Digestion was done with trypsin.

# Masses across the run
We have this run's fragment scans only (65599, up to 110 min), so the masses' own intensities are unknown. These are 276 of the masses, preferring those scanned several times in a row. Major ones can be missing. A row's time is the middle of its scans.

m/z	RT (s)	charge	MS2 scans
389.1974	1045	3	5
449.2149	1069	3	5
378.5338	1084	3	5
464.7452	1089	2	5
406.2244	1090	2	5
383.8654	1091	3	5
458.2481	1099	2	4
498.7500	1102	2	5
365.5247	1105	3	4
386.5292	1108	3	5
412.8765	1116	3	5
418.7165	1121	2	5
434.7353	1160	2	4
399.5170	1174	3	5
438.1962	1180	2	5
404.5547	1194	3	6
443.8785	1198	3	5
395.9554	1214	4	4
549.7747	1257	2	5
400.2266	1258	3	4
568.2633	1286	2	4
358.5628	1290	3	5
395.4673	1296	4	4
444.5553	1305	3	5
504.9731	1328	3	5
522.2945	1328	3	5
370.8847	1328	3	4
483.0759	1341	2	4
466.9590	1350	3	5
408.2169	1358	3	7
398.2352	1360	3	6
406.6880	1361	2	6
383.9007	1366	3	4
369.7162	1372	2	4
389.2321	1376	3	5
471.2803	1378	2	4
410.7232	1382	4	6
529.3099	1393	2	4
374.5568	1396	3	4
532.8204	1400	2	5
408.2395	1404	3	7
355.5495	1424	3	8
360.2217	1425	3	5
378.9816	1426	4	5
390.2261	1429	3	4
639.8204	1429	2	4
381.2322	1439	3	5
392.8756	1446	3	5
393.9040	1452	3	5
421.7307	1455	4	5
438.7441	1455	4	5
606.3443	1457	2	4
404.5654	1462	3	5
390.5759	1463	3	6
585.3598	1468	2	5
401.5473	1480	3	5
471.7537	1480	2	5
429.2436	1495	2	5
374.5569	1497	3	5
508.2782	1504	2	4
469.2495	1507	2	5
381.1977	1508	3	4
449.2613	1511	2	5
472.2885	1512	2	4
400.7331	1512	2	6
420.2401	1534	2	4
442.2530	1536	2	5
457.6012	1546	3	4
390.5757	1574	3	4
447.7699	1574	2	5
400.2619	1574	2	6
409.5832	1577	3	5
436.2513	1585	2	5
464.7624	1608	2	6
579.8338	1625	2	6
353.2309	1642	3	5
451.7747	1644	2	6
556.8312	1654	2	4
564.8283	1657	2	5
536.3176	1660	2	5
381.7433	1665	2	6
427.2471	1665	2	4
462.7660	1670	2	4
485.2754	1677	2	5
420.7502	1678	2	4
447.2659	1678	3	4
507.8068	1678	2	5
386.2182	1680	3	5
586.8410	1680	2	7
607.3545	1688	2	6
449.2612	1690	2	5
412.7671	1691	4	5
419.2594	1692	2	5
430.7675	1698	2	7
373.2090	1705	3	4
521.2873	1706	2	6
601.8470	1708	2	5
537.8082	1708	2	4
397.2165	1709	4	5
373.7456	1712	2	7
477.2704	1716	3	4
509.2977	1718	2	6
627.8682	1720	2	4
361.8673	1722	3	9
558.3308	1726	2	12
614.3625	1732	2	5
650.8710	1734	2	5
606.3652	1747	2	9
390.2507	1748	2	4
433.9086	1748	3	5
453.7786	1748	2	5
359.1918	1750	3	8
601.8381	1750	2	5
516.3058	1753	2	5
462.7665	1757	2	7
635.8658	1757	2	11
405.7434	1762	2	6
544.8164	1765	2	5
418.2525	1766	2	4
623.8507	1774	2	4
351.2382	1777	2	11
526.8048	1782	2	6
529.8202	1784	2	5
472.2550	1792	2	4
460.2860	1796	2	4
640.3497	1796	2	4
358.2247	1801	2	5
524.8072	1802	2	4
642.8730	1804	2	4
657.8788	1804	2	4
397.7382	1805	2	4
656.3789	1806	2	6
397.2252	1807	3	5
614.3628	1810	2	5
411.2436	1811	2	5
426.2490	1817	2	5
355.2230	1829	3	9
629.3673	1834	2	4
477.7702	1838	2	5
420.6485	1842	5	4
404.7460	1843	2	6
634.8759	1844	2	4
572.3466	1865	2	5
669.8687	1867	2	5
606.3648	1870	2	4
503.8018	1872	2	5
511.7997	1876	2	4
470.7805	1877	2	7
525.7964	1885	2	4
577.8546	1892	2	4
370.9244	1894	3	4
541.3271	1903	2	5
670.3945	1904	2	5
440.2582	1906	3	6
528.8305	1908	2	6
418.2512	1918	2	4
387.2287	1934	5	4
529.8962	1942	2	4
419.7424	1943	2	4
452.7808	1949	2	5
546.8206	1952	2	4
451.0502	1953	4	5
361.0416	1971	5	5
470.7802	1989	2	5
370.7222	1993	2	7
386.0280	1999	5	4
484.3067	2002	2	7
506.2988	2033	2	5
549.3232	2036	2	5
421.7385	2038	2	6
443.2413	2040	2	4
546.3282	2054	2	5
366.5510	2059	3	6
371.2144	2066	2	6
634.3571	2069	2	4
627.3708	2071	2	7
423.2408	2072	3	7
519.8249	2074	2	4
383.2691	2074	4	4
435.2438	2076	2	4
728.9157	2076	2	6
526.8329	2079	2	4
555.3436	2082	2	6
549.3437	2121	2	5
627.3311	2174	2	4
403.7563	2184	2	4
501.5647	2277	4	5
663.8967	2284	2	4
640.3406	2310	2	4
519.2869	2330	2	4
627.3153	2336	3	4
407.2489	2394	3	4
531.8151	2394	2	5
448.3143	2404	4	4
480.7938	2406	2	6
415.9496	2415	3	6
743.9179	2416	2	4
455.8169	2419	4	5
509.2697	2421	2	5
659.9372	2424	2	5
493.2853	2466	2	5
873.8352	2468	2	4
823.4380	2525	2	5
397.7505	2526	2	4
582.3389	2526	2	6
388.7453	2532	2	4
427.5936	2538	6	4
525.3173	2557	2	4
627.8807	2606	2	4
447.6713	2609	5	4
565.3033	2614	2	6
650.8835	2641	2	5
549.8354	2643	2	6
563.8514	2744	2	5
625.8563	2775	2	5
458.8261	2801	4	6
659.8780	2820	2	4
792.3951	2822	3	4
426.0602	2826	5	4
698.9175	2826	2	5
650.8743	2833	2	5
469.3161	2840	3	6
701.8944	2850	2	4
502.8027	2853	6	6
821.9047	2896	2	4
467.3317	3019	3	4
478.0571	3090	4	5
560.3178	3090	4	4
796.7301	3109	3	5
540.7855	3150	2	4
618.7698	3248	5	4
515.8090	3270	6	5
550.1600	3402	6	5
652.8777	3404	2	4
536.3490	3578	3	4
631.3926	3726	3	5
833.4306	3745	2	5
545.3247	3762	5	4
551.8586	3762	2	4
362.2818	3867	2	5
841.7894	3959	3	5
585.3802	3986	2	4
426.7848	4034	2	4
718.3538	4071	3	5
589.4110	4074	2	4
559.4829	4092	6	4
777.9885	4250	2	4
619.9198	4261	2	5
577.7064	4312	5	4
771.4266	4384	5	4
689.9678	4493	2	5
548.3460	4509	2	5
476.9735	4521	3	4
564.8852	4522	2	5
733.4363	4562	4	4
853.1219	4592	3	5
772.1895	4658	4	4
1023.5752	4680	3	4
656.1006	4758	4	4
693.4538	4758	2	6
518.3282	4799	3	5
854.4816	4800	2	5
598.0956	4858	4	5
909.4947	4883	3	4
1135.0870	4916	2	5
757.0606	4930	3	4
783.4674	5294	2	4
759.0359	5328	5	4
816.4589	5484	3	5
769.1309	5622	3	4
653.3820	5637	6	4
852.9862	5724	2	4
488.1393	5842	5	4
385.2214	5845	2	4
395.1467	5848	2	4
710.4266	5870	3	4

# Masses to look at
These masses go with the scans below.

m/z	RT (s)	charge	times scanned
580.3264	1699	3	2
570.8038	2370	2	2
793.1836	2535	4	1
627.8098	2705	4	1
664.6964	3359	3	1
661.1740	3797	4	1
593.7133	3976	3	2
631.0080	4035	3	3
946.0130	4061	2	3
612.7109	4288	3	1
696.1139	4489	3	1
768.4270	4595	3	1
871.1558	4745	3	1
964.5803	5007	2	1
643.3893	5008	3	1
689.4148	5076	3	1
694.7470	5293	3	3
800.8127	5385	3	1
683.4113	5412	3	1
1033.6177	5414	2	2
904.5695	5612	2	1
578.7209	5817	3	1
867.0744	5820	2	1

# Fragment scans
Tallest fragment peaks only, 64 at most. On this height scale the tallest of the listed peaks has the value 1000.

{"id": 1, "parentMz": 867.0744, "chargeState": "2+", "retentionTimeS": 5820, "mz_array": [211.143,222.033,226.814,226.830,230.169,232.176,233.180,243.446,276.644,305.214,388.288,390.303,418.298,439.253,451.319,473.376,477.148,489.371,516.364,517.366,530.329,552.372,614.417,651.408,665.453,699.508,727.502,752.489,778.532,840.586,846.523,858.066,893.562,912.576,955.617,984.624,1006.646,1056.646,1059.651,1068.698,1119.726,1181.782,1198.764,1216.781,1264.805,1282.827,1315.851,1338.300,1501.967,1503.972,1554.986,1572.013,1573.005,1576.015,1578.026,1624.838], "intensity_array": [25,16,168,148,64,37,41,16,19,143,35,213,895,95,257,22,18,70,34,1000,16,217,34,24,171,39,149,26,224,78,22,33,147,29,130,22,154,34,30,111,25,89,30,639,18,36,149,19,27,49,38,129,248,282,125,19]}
Peak assignments:
y1 +K[TMTpro]	451.319
y2 +T	552.372
y3 +L	665.453
y4 +L	778.532
y5 +D	893.562
y6 +L	1006.646
y7 +I	1119.726
y8 +P	1216.781
y9 +V	1315.851
b1 +[TMTpro]-I	418.298
b2 +V	517.366
b3 +P	614.417
b4 +I	727.502
b5 +L	840.586
b6 +D	955.617
b7 +L	1068.698
b8 +L	1181.782
b9 +T	1282.827
y8-H2O	1198.764
a1	390.303
a2	489.371
a4	699.508
precursor-H2O++	858.066
int(PI)	211.143
int(PILD)	439.253
cleaved tag	305.214
Proposed peptide: [TMTpro]-IVPILDLLTK[TMTpro] (prob. 0.99)

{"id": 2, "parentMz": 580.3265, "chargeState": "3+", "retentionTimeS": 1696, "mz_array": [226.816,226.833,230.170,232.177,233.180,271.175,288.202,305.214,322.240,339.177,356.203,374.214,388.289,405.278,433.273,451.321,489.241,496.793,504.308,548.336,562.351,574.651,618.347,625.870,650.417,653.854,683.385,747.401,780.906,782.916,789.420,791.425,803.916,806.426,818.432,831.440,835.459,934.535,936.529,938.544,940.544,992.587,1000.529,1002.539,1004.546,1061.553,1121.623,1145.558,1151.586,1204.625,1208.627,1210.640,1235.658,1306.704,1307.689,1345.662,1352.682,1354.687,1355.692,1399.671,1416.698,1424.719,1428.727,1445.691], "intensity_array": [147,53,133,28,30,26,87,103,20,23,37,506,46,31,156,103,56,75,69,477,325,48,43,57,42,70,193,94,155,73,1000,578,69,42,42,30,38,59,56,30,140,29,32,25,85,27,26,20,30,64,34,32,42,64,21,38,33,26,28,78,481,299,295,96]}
Peak assignments:
y3 +QAR	374.214
y4 +D	489.241
y6 +AK[TMTpro]	992.587
y6++	496.793
y7 +E	1121.623
y8 +N	1235.658
y9 +A	1306.704
y9++	653.854
b1 +[TMTpro]-Q	433.273
b2 +A	504.308
b3 +N	618.347
b4 +E	747.401
b5 +A	818.432
b6++ +K[TMTpro]	625.870
b7++ +D	683.385
y3-H2O	356.203
a1	405.278
precursor-NH3+++	574.651
cleaved tag	305.214
Proposed peptide: [TMTpro]-QANEAK[TMTpro]DQAR (prob. 0.99)

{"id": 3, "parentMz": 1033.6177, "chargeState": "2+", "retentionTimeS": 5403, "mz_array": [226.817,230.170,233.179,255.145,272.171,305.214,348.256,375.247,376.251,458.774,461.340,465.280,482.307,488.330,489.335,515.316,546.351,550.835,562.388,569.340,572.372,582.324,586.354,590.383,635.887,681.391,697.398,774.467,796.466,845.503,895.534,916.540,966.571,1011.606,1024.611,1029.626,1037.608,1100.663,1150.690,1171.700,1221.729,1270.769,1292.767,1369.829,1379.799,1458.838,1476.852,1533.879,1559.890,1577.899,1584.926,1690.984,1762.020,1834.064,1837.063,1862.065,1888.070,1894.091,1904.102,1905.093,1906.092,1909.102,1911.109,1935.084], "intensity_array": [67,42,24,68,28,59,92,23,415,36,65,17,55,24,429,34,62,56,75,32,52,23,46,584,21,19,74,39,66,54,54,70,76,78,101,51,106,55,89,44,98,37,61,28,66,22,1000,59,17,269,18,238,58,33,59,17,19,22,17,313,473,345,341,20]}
Peak assignments:
y2 +PR	272.171
y4 +PL	482.307
y5 +S	569.340
y7 +GA	697.398
y8 +V	796.466
y9 +V	895.534
y10 +A	966.571
y11 +A	1037.608
y12 +L	1150.690
y13 +A	1221.729
y14 +A	1292.767
y15 +S	1379.799
y16 +P	1476.852
y17 +T	1577.899
y18 +L	1690.984
b1 +[TMTpro]-A	376.251
b2 +L	489.335
b3 +T	590.383
b5 +PS	774.467
b6 +A	845.503
b7 +A	916.540
b8 +L	1029.626
b9 +A	1100.663
b10 +A	1171.700
b11 +V	1270.769
b12 +V	1369.829
b15 +GAS	1584.926
y2-NH3	255.145
y4-NH3	465.280
y15-H2O++	681.391
y16-H2O	1458.838
y17-H2O	1559.890
b3-H2O	572.372
b8-H2O	1011.606
a1	348.256
a2	461.340
a3	562.388
precursor-H2O++	1024.611
cleaved tag	305.214
Proposed peptide: [TMTpro]-ALTPSAALAAVVGASPLPR (prob. 0.99)

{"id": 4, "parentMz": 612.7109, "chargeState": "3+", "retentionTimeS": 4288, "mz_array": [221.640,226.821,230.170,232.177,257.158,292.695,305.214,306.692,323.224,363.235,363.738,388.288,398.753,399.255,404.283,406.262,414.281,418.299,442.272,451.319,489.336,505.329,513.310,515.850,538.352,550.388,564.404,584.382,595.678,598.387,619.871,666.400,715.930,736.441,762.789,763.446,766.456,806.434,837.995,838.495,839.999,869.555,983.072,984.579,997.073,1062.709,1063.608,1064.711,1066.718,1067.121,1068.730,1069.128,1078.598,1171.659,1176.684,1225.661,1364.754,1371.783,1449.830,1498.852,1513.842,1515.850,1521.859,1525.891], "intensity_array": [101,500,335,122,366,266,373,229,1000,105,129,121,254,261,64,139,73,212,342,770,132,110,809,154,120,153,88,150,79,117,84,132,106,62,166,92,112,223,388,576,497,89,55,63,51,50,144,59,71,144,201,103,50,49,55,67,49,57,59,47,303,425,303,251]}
Peak assignments:
y1 +K[TMTpro]	451.319
y2 +F	598.387
y3++ +K[TMTpro]	515.850
y5++ +WD	666.400
y6++ +V	715.930
b1 +[TMTpro]-T	406.262
b2 +V	505.329
b4 +WD	806.434
b5++ +K[TMTpro]	619.871
cleaved tag	305.214
Proposed peptide: [TMTpro]-TVWDK[TMTpro]FK[TMTpro] (prob. 0.75)

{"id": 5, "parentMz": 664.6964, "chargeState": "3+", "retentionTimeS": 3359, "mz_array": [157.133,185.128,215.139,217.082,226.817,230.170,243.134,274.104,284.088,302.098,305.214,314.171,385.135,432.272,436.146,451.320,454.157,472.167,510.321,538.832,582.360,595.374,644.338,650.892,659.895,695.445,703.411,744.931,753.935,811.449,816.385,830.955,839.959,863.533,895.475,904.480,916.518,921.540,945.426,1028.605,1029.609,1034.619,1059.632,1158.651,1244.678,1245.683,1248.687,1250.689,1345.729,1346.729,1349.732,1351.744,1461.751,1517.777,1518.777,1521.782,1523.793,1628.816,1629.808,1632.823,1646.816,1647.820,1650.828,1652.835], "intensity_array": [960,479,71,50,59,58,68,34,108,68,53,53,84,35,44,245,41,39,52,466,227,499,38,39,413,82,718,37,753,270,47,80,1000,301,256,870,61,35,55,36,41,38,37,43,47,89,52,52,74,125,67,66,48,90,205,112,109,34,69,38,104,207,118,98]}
Peak assignments:
y1 +K[TMTpro]	451.320
y2 +M	582.360
y3 +I	695.445
y5 +PA	863.533
y5++	432.272
y6++ +R	510.321
y7++ +G	538.832
y8++ +I	595.374
y9++ +E	659.895
y10++ +S	703.411
y11++ +T	753.935
y12++ +D	811.449
y13++ +G	839.959
y14++ +E	904.480
b2 +AL	185.128
b3 +E	314.171
y7-NH3	1059.632
y9-H2O++	650.892
y11-H2O++	744.931
y13-H2O++	830.955
y14-H2O++	895.475
a2	157.133
int(LE-CO)	215.139
int(DT)	217.082
int(LE)	243.134
int(GDT)	274.104
int(EGD-H2O)	284.088
int(EGD)	302.098
cleaved tag	305.214
Proposed peptide: ALEGDTSEIGRPAIMK[TMTpro] (prob. 0.99)

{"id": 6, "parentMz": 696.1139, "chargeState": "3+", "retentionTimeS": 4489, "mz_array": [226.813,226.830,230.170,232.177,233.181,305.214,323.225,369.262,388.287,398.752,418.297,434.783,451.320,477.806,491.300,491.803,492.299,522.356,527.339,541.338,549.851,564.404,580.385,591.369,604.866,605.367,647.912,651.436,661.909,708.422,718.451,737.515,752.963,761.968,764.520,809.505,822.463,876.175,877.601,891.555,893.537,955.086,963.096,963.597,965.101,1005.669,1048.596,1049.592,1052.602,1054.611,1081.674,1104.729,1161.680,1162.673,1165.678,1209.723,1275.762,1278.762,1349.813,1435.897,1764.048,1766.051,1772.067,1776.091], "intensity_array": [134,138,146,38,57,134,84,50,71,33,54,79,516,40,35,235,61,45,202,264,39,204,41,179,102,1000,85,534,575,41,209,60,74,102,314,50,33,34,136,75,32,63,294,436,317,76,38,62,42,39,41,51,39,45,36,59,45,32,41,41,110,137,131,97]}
Peak assignments:
y1 +K[TMTpro]	451.320
y2 +L	564.404
y3 +S	651.436
y4 +I	764.520
y5 +L	877.601
y6 +Q	1005.669
y7 +V	1104.729
y9 +MN	1349.813
b1 +[TMTpro]-K[TMTpro]	737.515
b1++	369.262
b2++ +M	434.783
b3++ +N	491.803
b4 +V	1081.674
b4++	541.338
b5 +Q	1209.723
b5++	605.367
b6++ +L	661.909
b7 +I	1435.897
b7++	718.451
b8++ +S	761.968
b8-H2O++	752.963
b9-H2O++	809.505
cleaved tag	305.214
Proposed peptide: [TMTpro]-K[TMTpro]MNVQLISLK[TMTpro] (prob. 0.99)

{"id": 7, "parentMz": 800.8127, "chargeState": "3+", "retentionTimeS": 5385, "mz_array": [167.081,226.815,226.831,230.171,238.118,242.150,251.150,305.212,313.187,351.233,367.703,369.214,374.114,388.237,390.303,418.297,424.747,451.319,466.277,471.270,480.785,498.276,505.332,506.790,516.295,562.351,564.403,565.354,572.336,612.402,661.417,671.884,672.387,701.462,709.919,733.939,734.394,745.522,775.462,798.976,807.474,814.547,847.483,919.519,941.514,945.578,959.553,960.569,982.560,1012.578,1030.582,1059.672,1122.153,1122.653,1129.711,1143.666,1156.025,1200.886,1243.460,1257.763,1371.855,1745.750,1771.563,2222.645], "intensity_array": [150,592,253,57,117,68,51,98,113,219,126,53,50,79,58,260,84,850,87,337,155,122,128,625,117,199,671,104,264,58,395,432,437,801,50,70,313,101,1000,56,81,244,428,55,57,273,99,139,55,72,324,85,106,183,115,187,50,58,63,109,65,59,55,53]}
Peak assignments:
y1 +K[TMTpro]	451.319
y2 +L	564.403
y3 +H	701.462
y3++	351.233
y4 +I	814.547
y5 +M	945.578
y7 +AI	1129.711
y7++	565.354
y8 +Q	1257.763
b1 +[TMTpro]-I	418.297
b2 +S	505.332
b3 +G	562.351
b4 +V	661.417
b5 +N	775.462
b7 +PS	959.553
b8 +A	1030.582
b9 +I	1143.666
b8-H2O	1012.578
a1	390.303
int(IQ)	242.150
int(IH)	251.150
int(AIQ)	313.187
int(PSAI)	369.214
cleaved tag	305.212
Proposed peptide: [TMTpro]-ISGVNPSAIQAIMIHLK[TMTpro] (prob. 0.99)

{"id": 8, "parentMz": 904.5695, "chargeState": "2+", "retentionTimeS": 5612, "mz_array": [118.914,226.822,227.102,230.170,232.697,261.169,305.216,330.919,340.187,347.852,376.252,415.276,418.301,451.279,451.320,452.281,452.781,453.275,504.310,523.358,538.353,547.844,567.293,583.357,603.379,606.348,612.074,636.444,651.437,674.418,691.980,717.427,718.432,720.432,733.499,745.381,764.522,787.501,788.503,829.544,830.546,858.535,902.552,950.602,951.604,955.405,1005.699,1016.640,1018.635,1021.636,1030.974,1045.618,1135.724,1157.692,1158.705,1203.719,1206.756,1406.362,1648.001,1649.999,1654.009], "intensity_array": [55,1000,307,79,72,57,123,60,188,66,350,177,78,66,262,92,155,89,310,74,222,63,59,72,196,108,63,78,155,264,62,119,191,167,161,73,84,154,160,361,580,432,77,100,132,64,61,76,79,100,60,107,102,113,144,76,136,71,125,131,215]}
Peak assignments:
y1 +K[TMTpro]	451.320
y2 +S	538.353
y3 +L	651.437
y4 +L	764.522
y5 +W	950.602
y6 +A	1021.636
b1 +[TMTpro]-A	376.252
b2 +Q	504.310
b3 +V	603.379
b4 +A	674.418
b5 +L	787.501
b6 +A	858.535
b8 +WL	1157.692
a6	830.546
cleaved tag	305.216
b8 13C	1158.705
Proposed peptide: [TMTpro]-AQVALAWLLSK[TMTpro] (prob. 0.99)

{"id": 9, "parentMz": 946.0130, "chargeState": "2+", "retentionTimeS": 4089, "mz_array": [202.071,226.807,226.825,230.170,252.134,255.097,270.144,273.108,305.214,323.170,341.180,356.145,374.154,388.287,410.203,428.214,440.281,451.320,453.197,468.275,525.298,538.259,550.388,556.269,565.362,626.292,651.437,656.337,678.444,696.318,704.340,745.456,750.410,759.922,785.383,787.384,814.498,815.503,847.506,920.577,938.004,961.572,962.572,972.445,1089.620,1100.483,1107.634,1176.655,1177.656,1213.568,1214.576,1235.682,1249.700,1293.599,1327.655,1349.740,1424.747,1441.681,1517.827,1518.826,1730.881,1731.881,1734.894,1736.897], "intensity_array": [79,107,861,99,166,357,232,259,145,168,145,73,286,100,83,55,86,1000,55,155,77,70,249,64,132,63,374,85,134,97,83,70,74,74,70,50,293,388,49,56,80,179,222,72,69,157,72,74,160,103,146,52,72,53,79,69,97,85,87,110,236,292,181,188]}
Peak assignments:
y1 +K[TMTpro]	451.320
y2 +N	565.362
y3 +L	678.444
y5 +EI	920.577
y8 +EGE	1235.682
b1 +[TMTpro]-Y	468.275
b2 +G	525.298
b3 +M	656.337
b4 +E	785.383
b7 +GEE	1100.483
b8 +I	1213.568
y7-NH3	1089.620
a1	440.281
cleaved tag	305.214
b8 13C	1214.576
Proposed peptide: [TMTpro]-YGMEGEEILNK[TMTpro] (prob. 0.99)

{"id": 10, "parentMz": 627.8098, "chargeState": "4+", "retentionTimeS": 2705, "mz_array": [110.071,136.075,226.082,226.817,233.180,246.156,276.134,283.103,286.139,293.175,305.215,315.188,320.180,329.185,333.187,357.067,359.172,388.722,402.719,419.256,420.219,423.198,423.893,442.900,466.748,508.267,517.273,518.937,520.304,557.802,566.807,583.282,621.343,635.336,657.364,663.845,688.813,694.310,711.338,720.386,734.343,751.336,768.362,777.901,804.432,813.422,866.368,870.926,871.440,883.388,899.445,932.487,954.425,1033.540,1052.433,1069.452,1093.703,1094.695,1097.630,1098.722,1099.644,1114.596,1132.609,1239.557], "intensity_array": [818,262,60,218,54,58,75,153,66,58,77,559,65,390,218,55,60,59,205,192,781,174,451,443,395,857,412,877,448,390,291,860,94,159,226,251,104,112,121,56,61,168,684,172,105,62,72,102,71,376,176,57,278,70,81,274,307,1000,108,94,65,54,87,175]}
Peak assignments:
y2 +AR	246.156
y3 +S	333.187
y4 +S	420.219
y5 +Y	583.282
y6 +Q	711.338
y7 +G	768.362
y8 +D	883.388
y9 +A	954.425
y10 +D	1069.452
y12 +GL	1239.557
y13++ +H	688.813
b1 +[TMTpro]-N	419.256
b2 +T	520.304
b3 +H	657.364
b3++	329.185
b4 +F	804.432
b4++	402.719
b5 +Q	932.487
b5++	466.748
b6 +T	1033.540
b6++	517.273
b7 +V	1132.609
b7++	566.807
b8++ +H	635.336
b8+++	423.893
b9++ +G	663.845
b9+++	442.900
b10++ +L	720.386
b11++ +D	777.901
b11+++	518.937
b12++ +A	813.422
b13++ +D	870.926
b14++ +G	899.445
y6-NH3	694.310
y7-NH3	751.336
y8-NH3	866.368
y10-NH3	1052.433
b3-H2O++	320.180
b6-H2O++	508.267
b7-H2O	1114.596
b7-H2O++	557.802
int(FQ)	276.134
int(GLD)	286.139
int(HGLD)	423.198
imm(H)	110.071
imm(Y)	136.075
cleaved tag	305.215
Proposed peptide: [TMTpro]-NTHFQTVHGLDADGQYSSAR (prob. 0.99)

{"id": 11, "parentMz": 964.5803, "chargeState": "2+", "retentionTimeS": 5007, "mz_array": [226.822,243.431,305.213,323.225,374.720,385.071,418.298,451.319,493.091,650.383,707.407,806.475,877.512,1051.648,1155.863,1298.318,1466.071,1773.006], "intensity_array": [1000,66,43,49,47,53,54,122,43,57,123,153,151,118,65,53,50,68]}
Peak assignments:
y1 +K[TMTpro]	451.319
y7	1051.648
b3 +[TMTpro]-TMI	650.383
b4 +G	707.407
b5 +V	806.475
b6 +A	877.512
cleaved tag	305.213
Proposed peptide: [TMTpro]-TMIGVAPTAAFIK[TMTpro] (prob. 0.90)

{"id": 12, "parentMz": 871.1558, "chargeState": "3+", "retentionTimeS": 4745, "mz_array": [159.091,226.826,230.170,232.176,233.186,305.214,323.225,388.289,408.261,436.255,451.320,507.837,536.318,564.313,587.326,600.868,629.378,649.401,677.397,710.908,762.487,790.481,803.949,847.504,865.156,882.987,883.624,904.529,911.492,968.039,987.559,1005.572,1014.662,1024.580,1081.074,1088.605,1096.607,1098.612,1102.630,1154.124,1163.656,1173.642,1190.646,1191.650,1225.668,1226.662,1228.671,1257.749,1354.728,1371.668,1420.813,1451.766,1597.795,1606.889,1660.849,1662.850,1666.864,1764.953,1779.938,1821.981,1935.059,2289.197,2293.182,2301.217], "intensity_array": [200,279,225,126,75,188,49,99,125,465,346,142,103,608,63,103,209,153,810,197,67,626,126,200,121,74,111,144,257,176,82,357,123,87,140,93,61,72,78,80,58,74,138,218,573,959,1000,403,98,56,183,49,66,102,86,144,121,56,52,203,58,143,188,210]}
Peak assignments:
y1 +K[TMTpro]	451.320
y2 +K[TMTpro]	883.624
y3 +M	1014.662
y3++	507.837
y5++ +GE	600.868
y6 +G	1257.749
y6++	629.378
y7 +Y	1420.813
y7++	710.908
y8 +W	1606.889
y8++	803.949
y10 +GT	1764.953
y10++	882.987
y11 +G	1821.981
y11++	911.492
y12 +I	1935.059
y12++	968.039
y13++ +L	1024.580
y14++ +Q	1088.605
b1 +[TMTpro]-M	436.255
b2 +Q	564.313
b3 +L	677.397
b4 +I	790.481
b5 +G	847.504
b6 +G	904.529
b7 +T	1005.572
b8 +W	1191.650
b9 +Y	1354.728
b12 +GGE	1597.795
b14++ +MK[TMTpro]	1081.074
b7-H2O	987.559
b8-H2O	1173.642
a1	408.261
a2	536.318
a3	649.401
a4	762.487
a8	1163.656
precursor-H2O+++	865.156
imm(W)	159.091
cleaved tag	305.214
Proposed peptide: [TMTpro]-MQLIGGTWYGGEMK[TMTpro]K[TMTpro] (prob. 0.99)

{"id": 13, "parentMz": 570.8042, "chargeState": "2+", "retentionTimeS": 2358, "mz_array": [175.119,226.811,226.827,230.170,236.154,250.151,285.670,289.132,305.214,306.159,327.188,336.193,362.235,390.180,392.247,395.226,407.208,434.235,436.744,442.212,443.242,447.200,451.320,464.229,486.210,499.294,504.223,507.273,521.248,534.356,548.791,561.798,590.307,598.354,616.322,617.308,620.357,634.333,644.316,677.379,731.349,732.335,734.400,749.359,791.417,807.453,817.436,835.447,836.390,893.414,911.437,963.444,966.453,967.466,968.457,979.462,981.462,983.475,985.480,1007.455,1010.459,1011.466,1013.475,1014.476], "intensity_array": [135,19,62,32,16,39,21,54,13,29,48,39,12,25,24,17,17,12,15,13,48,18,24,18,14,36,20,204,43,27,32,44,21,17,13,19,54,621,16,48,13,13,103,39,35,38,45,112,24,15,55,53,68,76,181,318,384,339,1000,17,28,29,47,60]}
Peak assignments:
y1 +R	175.119
y2 +M	306.159
y3 +T	407.208
y4 +G	464.229
y5 +G	521.248
y6 +L	634.333
y7 +D	749.359
b1 +[TMTpro]-S	392.247
b2 +D	507.273
b3 +L	620.357
b4 +G	677.379
b5 +G	734.400
b6 +T	835.447
y2-NH3	289.132
y3-NH3	390.180
y4-NH3	447.200
y5-NH3	504.223
y6-H2O	616.322
y6-NH3	617.308
y7-H2O	731.349
y7-NH3	732.335
b6-H2O	817.436
a6	807.453
precursor-H2O++	561.798
cleaved tag	305.214
Proposed peptide: [TMTpro]-SDLGGTMR (prob. 0.99)

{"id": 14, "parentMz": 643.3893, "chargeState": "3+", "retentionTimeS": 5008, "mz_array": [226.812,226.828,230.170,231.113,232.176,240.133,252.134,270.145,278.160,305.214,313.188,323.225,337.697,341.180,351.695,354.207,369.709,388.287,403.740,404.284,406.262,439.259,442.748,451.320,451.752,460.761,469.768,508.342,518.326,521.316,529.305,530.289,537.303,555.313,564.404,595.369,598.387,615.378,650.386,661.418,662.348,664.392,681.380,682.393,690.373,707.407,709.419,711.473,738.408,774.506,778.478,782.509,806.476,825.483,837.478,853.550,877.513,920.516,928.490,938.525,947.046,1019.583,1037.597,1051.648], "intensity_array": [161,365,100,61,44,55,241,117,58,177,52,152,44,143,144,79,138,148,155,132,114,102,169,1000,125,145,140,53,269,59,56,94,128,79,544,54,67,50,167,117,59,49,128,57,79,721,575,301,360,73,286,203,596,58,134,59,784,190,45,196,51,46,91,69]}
The same neutral mass as scan 11, at another charge and at about the same time. Recurring here: that scan's b3, b4, b5, b6, y1 and y7.
Peak assignments:
y1 +K[TMTpro]	451.320
y2 +I	564.404
y3 +F	711.473
y4 +A	782.509
y5 +A	853.550
y7 +PT	1051.648
b1 +[TMTpro]-T	406.262
b2 +M	537.303
b3 +I	650.386
b4 +G	707.407
b5 +V	806.476
b6 +A	877.513
a5	778.478
int(APT-H2O)	252.134
int(APT)	270.145
int(APTA)	341.180
cleaved tag	305.214
Proposed peptide: [TMTpro]-TMIGVAPTAAFIK[TMTpro] (prob. 0.99)

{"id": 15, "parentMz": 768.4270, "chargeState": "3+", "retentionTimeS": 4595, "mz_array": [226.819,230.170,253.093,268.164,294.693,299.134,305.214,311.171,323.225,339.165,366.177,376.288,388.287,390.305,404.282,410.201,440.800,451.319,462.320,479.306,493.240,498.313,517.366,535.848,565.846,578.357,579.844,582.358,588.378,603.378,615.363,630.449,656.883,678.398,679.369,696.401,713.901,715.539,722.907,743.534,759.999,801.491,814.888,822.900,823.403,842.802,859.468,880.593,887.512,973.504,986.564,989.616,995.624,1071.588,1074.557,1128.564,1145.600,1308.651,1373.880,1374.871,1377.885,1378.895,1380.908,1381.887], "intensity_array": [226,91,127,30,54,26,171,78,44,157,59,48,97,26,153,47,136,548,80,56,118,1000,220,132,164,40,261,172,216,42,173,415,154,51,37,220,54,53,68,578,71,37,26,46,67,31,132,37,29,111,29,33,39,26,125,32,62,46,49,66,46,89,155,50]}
Peak assignments:
y1 +K[TMTpro]	451.319
y2 +M	582.358
y3 +N	696.401
y4 +Y	859.468
y5 +N	973.504
y6 +T	1074.557
y7 +A	1145.600
y8 +Y	1308.651
b1 +[TMTpro]-V	404.282
b2 +L	517.366
b3 +L	630.449
b4 +L	743.534
b5 +H	880.593
b5++	440.800
b6 +D	995.624
b6++	498.313
b7++ +Y	579.844
b8++ +A	615.363
b10++ +TN	722.907
y3-NH3	679.369
y7-NH3	1128.564
b9-H2O++	656.883
b10-H2O++	713.901
a1	376.288
a4	715.539
int(HD)	253.093
int(LHD)	366.177
cleaved tag	305.214
Proposed peptide: [TMTpro]-VLLLHDYATNYNMK[TMTpro] (prob. 0.99)

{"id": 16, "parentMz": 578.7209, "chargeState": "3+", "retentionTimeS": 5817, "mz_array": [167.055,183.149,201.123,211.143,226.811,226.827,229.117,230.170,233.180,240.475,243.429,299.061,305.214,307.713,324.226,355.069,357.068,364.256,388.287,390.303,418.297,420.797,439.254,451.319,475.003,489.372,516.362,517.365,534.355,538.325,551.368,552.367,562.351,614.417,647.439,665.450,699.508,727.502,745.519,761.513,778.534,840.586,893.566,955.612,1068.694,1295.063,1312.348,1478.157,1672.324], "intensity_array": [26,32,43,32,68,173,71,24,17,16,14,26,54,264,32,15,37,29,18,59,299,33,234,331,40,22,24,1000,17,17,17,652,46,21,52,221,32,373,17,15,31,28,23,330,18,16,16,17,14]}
Peak assignments:
y1 +K[TMTpro]	451.319
y2 +T	552.367
y3 +L	665.450
y4 +L	778.534
y5 +D	893.566
b1 +[TMTpro]-I	418.297
b2 +V	517.365
b3 +P	614.417
b4 +I	727.502
b5 +L	840.586
b6 +D	955.612
b7 +L	1068.694
y2-H2O	534.355
y3-H2O	647.439
y3-H2O++	324.226
y4-NH3	761.513
a1	390.303
a2	489.372
a4	699.508
int(PI-CO)	183.149
int(LD-CO)	201.123
int(PI)	211.143
int(LD)	229.117
int(PILD)	439.254
cleaved tag	305.214
Proposed peptide: [TMTpro]-IVPILDLLTK[TMTpro] at M+1 (prob. 0.99)

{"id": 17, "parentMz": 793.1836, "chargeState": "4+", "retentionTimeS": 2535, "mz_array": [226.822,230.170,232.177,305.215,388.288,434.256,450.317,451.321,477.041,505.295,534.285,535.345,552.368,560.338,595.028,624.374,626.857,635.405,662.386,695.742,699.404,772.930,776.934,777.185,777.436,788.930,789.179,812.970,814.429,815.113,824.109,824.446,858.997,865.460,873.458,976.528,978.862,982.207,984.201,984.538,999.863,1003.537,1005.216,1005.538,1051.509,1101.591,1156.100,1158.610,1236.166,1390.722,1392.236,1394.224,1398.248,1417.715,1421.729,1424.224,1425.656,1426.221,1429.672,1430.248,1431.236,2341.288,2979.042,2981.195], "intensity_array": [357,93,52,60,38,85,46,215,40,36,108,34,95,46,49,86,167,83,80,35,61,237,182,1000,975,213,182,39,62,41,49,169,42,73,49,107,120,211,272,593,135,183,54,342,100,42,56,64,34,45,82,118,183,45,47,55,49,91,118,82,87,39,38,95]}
Peak assignments:
y1 +K[TMTpro]	451.321
y2 +T	552.368
y3 +M[Oxidation]	699.404
y4 +D	814.429
b1 +[TMTpro]-E	434.256
b2 +A	505.295
b6++	626.857
b9+++ +K[TMTpro]VS	624.374
b10+++ +N	662.386
b14++	1236.166
b14+++	824.446
b15+++ +M[Oxidation]	873.458
y2-NH3	535.345
y3-CH4SO	635.405
y5-CH4SO	865.460
y10-CH4SO	1421.729
b5-H2O++	560.338
precursor-CH4SO++++	777.185
precursor-NH3++++	788.930
cleaved tag	305.215
precursor-CH4SO++++ 13C	777.436
precursor-NH3++++ 13C	789.179
Proposed peptide: [TMTpro]-EAAEK[TMTpro]DK[TMTpro]VSNQQDDM[Oxidation]TK[TMTpro] (prob. 0.98)

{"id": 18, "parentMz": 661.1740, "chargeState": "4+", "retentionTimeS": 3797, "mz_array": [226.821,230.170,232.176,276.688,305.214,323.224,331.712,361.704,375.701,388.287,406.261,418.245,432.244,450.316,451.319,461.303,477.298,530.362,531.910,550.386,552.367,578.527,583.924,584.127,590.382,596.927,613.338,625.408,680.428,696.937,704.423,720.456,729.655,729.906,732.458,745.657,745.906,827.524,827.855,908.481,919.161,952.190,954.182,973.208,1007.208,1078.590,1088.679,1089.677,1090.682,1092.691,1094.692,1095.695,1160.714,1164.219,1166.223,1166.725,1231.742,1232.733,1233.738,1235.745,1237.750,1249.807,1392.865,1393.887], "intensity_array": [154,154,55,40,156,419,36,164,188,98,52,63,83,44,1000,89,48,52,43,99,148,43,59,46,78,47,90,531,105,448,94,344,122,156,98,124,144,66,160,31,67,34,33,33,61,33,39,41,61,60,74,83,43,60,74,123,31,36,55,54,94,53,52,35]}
Peak assignments:
y1 +K[TMTpro]	451.319
y4 +PTA	720.456
y6 +PK[TMTpro]	1249.807
y6++	625.408
b1 +[TMTpro]-T	406.261
b2 +A	477.298
b3 +L	590.382
b5 +AA	732.458
b8 +LK[TMTpro]D	1392.865
b8++	696.937
b6-H2O	827.524
cleaved tag	305.214
Proposed peptide: [TMTpro]-TALAALK[TMTpro]DPK[TMTpro]PTAK[TMTpro] (prob. 0.95)

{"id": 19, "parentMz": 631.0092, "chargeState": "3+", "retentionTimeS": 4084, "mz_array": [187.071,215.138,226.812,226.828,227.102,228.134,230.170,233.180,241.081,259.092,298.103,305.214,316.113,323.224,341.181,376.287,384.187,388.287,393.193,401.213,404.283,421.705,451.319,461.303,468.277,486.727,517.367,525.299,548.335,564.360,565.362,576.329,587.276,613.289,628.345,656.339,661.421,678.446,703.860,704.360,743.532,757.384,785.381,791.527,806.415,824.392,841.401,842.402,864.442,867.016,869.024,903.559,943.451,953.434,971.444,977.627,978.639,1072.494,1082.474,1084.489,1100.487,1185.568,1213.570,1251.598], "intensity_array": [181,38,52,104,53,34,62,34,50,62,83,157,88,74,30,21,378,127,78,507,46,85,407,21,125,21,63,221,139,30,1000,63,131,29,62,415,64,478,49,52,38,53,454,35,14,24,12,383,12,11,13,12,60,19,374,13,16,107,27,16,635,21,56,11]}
The same neutral mass as scan 9, in a different charge state and at about the same time. Recurring here: that scan's b2, b3, b4, b7, b8, y1, y2 and y3.
Peak assignments:
y1 +K[TMTpro]	451.319
y2 +N	565.362
y3 +L	678.446
y4 +I	791.527
b1 +[TMTpro]-Y	468.277
b2 +G	525.299
b3 +M	656.339
b4 +E	785.381
b5 +G	842.402
b6 +E	971.444
b7 +E	1100.487
b8 +I	1213.570
y2-NH3	548.335
y3-NH3	661.421
y10-NH3++	703.860
b5-H2O	824.392
b6-H2O	953.434
b7-H2O	1082.474
a3	628.345
a4	757.384
a6	943.451
a7	1072.494
a8	1185.568
int(EG)	187.071
int(LN)	228.134
int(EE-H2O)	241.081
int(EE)	259.092
int(EGE-H2O)	298.103
int(EGE)	316.113
cleaved tag	305.214
y10-NH3++ 13C	704.360
Proposed peptide: [TMTpro]-YGMEGEEILNK[TMTpro] (prob. 0.99)

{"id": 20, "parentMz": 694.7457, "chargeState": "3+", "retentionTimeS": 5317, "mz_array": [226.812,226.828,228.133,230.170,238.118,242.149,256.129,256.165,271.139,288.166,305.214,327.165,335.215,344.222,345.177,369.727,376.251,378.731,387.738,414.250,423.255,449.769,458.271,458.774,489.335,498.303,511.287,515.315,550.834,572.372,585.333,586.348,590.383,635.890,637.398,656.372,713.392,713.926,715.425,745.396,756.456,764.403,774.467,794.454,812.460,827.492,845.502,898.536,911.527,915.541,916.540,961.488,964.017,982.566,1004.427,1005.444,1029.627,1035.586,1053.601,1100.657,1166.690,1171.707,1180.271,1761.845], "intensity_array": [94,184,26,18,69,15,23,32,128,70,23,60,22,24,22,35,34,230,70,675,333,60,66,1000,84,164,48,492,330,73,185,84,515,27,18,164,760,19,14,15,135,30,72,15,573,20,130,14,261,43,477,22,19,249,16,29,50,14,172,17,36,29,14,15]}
Compared with scan 3, this peptide measures about 15.99 Da heavier. The peaks in common include scan 3's b2, b3, b5, b6, b7, b8, b9 and b10. Shifted by that mass: that scan's y2 to 288.166, y4 to 498.303, y5 to 585.333, y7 to 713.392, y8 to 812.460.
Peak assignments:
y2 +P[Oxidation]R	288.166
y4 +PL	498.303
y5 +S	585.333
y6 +A	656.372
y7 +G	713.392
y8 +V	812.460
y9 +V	911.527
y10 +A	982.566
y11 +A	1053.601
y12 +L	1166.690
b1 +[TMTpro]-A	376.251
b2 +L	489.335
b3 +T	590.383
b5 +PS	774.467
b6 +A	845.502
b7 +A	916.540
b8 +L	1029.627
b9 +A	1100.657
b10 +A	1171.707
y2-NH3	271.139
y8-H2O	794.454
y11-H2O	1035.586
b3-H2O	572.372
b5-H2O	756.456
b6-H2O	827.492
b7-H2O	898.536
int(VGA)	228.133
int(PSA-H2O)	238.118
int(AAV)	242.149
int(PSA)	256.129
int(AAL)	256.165
int(PSAA)	327.165
int(PSAALA)	511.287
cleaved tag	305.214
Proposed peptide: [TMTpro]-ALTPSAALAAVVGASPLP[Oxidation]R (prob. 0.75)

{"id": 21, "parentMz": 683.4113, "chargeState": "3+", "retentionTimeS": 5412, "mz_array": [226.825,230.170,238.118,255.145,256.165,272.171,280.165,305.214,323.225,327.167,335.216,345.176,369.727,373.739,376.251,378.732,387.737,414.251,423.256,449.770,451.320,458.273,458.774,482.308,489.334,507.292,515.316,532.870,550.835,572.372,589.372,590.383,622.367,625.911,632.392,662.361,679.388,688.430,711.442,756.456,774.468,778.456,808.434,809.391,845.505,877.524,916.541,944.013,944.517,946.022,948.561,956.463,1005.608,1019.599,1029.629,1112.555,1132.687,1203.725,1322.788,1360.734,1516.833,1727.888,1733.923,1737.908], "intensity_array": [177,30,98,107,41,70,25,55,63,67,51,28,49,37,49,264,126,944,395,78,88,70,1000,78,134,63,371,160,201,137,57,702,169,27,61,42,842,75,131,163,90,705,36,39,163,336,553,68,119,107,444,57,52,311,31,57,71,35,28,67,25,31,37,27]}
Compared with scan 3, the neutral mass is about 18.01 Da lighter. Recurring here: that scan's b2, b3, b5, b6, b7, b8, y2 and y4. Moved by the same mass: that scan's y7 to 679.388, y8 to 778.456, y9 to 877.524, y10 to 948.561, y11 to 1019.599.
Peak assignments:
y2 +PR	272.171
y4 +PL	482.308
y6 +AS[Dehydrated]	622.367
y7 +G	679.388
y8 +V	778.456
y9 +V	877.524
y10 +A	948.561
y11 +A	1019.599
y12 +L	1132.687
y13 +A	1203.725
b1 +[TMTpro]-A	376.251
b2 +L	489.334
b3 +T	590.383
b5 +PS	774.468
b6 +A	845.505
b7 +A	916.541
b8 +L	1029.629
y2-NH3	255.145
y7-NH3	662.361
b3-H2O	572.372
b5-H2O	756.456
int(AS[Dehydrated]P)	238.118
int(AAL)	256.165
int(S[Dehydrated]PL)	280.165
int(PSAA)	327.167
cleaved tag	305.214
Proposed peptide: [TMTpro]-ALTPSAALAAVVGAS[Dehydrated]PLPR (prob. 0.85)

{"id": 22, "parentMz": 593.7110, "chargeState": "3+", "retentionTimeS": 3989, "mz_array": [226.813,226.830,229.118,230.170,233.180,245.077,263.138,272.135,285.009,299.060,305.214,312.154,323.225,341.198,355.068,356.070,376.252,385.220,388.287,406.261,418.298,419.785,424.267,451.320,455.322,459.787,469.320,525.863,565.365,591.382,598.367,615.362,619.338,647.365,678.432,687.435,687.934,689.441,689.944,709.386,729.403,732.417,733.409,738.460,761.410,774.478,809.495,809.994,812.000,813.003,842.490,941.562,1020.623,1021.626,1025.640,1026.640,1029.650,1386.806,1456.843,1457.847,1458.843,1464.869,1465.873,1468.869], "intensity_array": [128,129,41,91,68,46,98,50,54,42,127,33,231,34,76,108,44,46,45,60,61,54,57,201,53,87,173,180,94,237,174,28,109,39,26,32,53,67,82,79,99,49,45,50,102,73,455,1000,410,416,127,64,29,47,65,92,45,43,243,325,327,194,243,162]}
Peak assignments:
y5	598.367
y6 +M	729.403
y7 +I	842.490
y8 +V	941.562
y9++ +K[TMTpro]	687.435
b1 +[TMTpro]-T	406.261
b2++ +K[TMTpro]	419.785
b3++ +V	469.320
b4++ +I	525.863
b5++ +M	591.382
b7++ +PV	689.441
y2-NH3	272.135
y3-NH3	385.220
cleaved tag	305.214
y9++ 13C	687.934
b7++ 13C	689.944
Proposed peptide: [TMTpro]-TK[TMTpro]VIMPVLNR (prob. 0.99)

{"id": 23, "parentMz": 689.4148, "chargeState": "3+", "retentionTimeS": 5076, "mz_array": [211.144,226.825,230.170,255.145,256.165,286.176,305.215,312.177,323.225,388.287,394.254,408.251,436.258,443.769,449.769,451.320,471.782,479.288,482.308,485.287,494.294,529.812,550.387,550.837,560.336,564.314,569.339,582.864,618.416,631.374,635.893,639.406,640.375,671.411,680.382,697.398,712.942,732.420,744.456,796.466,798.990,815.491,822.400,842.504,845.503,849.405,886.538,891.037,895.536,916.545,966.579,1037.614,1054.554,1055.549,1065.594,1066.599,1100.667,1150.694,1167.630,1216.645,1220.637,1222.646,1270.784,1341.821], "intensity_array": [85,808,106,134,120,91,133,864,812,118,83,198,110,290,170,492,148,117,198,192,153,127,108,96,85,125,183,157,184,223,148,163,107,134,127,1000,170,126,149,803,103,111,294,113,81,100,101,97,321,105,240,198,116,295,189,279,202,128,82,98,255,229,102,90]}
The same neutral mass as scan 3, in a different charge state, but 5 min earlier. Recurring here: scan 3's y4, y5, y7, y8, y9, y10, y11 and y12.
Peak assignments:
y4	482.308
y5 +S	569.339
y6 +A	640.375
y7 +G	697.398
y8 +V	796.466
y9 +V	895.536
y10 +A	966.579
y11 +A	1037.614
y12 +L	1150.694
b6	845.503
b7 +A	916.545
b9 +LA	1100.667
b11 +AV	1270.784
y2-NH3	255.145
y6-NH3++	312.177
y7-NH3	680.382
int(AAL)	256.165
cleaved tag	305.215
Proposed peptide: [TMTpro]-ALTPSAALAAVVGASPLPR (prob. 0.99)

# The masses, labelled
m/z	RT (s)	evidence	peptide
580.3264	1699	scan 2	[TMTpro]-QANEAK[TMTpro]DQAR
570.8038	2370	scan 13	[TMTpro]-SDLGGTMR
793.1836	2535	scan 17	[TMTpro]-EAAEK[TMTpro]DK[TMTpro]VSNQQDDM[Oxidation]TK[TMTpro]
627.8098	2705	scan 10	[TMTpro]-NTHFQTVHGLDADGQYSSAR
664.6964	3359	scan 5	ALEGDTSEIGRPAIMK[TMTpro]
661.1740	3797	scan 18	[TMTpro]-TALAALK[TMTpro]DPK[TMTpro]PTAK[TMTpro]
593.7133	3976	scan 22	[TMTpro]-TK[TMTpro]VIMPVLNR
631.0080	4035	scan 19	[TMTpro]-YGMEGEEILNK[TMTpro]
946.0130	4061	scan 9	[TMTpro]-YGMEGEEILNK[TMTpro]
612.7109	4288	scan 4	[TMTpro]-TVWDK[TMTpro]FK[TMTpro] (uncertain)
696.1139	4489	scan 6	[TMTpro]-K[TMTpro]MNVQLISLK[TMTpro]
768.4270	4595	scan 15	[TMTpro]-VLLLHDYATNYNMK[TMTpro]
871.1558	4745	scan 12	[TMTpro]-MQLIGGTWYGGEMK[TMTpro]K[TMTpro]
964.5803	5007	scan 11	[TMTpro]-TMIGVAPTAAFIK[TMTpro]
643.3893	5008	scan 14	[TMTpro]-TMIGVAPTAAFIK[TMTpro]
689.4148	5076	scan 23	[TMTpro]-ALTPSAALAAVVGASPLPR
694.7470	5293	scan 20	[TMTpro]-ALTPSAALAAVVGASPLP[Oxidation]R (uncertain)
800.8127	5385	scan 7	[TMTpro]-ISGVNPSAIQAIMIHLK[TMTpro]
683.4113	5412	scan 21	[TMTpro]-ALTPSAALAAVVGAS[Dehydrated]PLPR
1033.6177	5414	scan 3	[TMTpro]-ALTPSAALAAVVGASPLPR
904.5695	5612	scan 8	[TMTpro]-AQVALAWLLSK[TMTpro]
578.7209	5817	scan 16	[TMTpro]-IVPILDLLTK[TMTpro] at M+1
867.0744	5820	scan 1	[TMTpro]-IVPILDLLTK[TMTpro]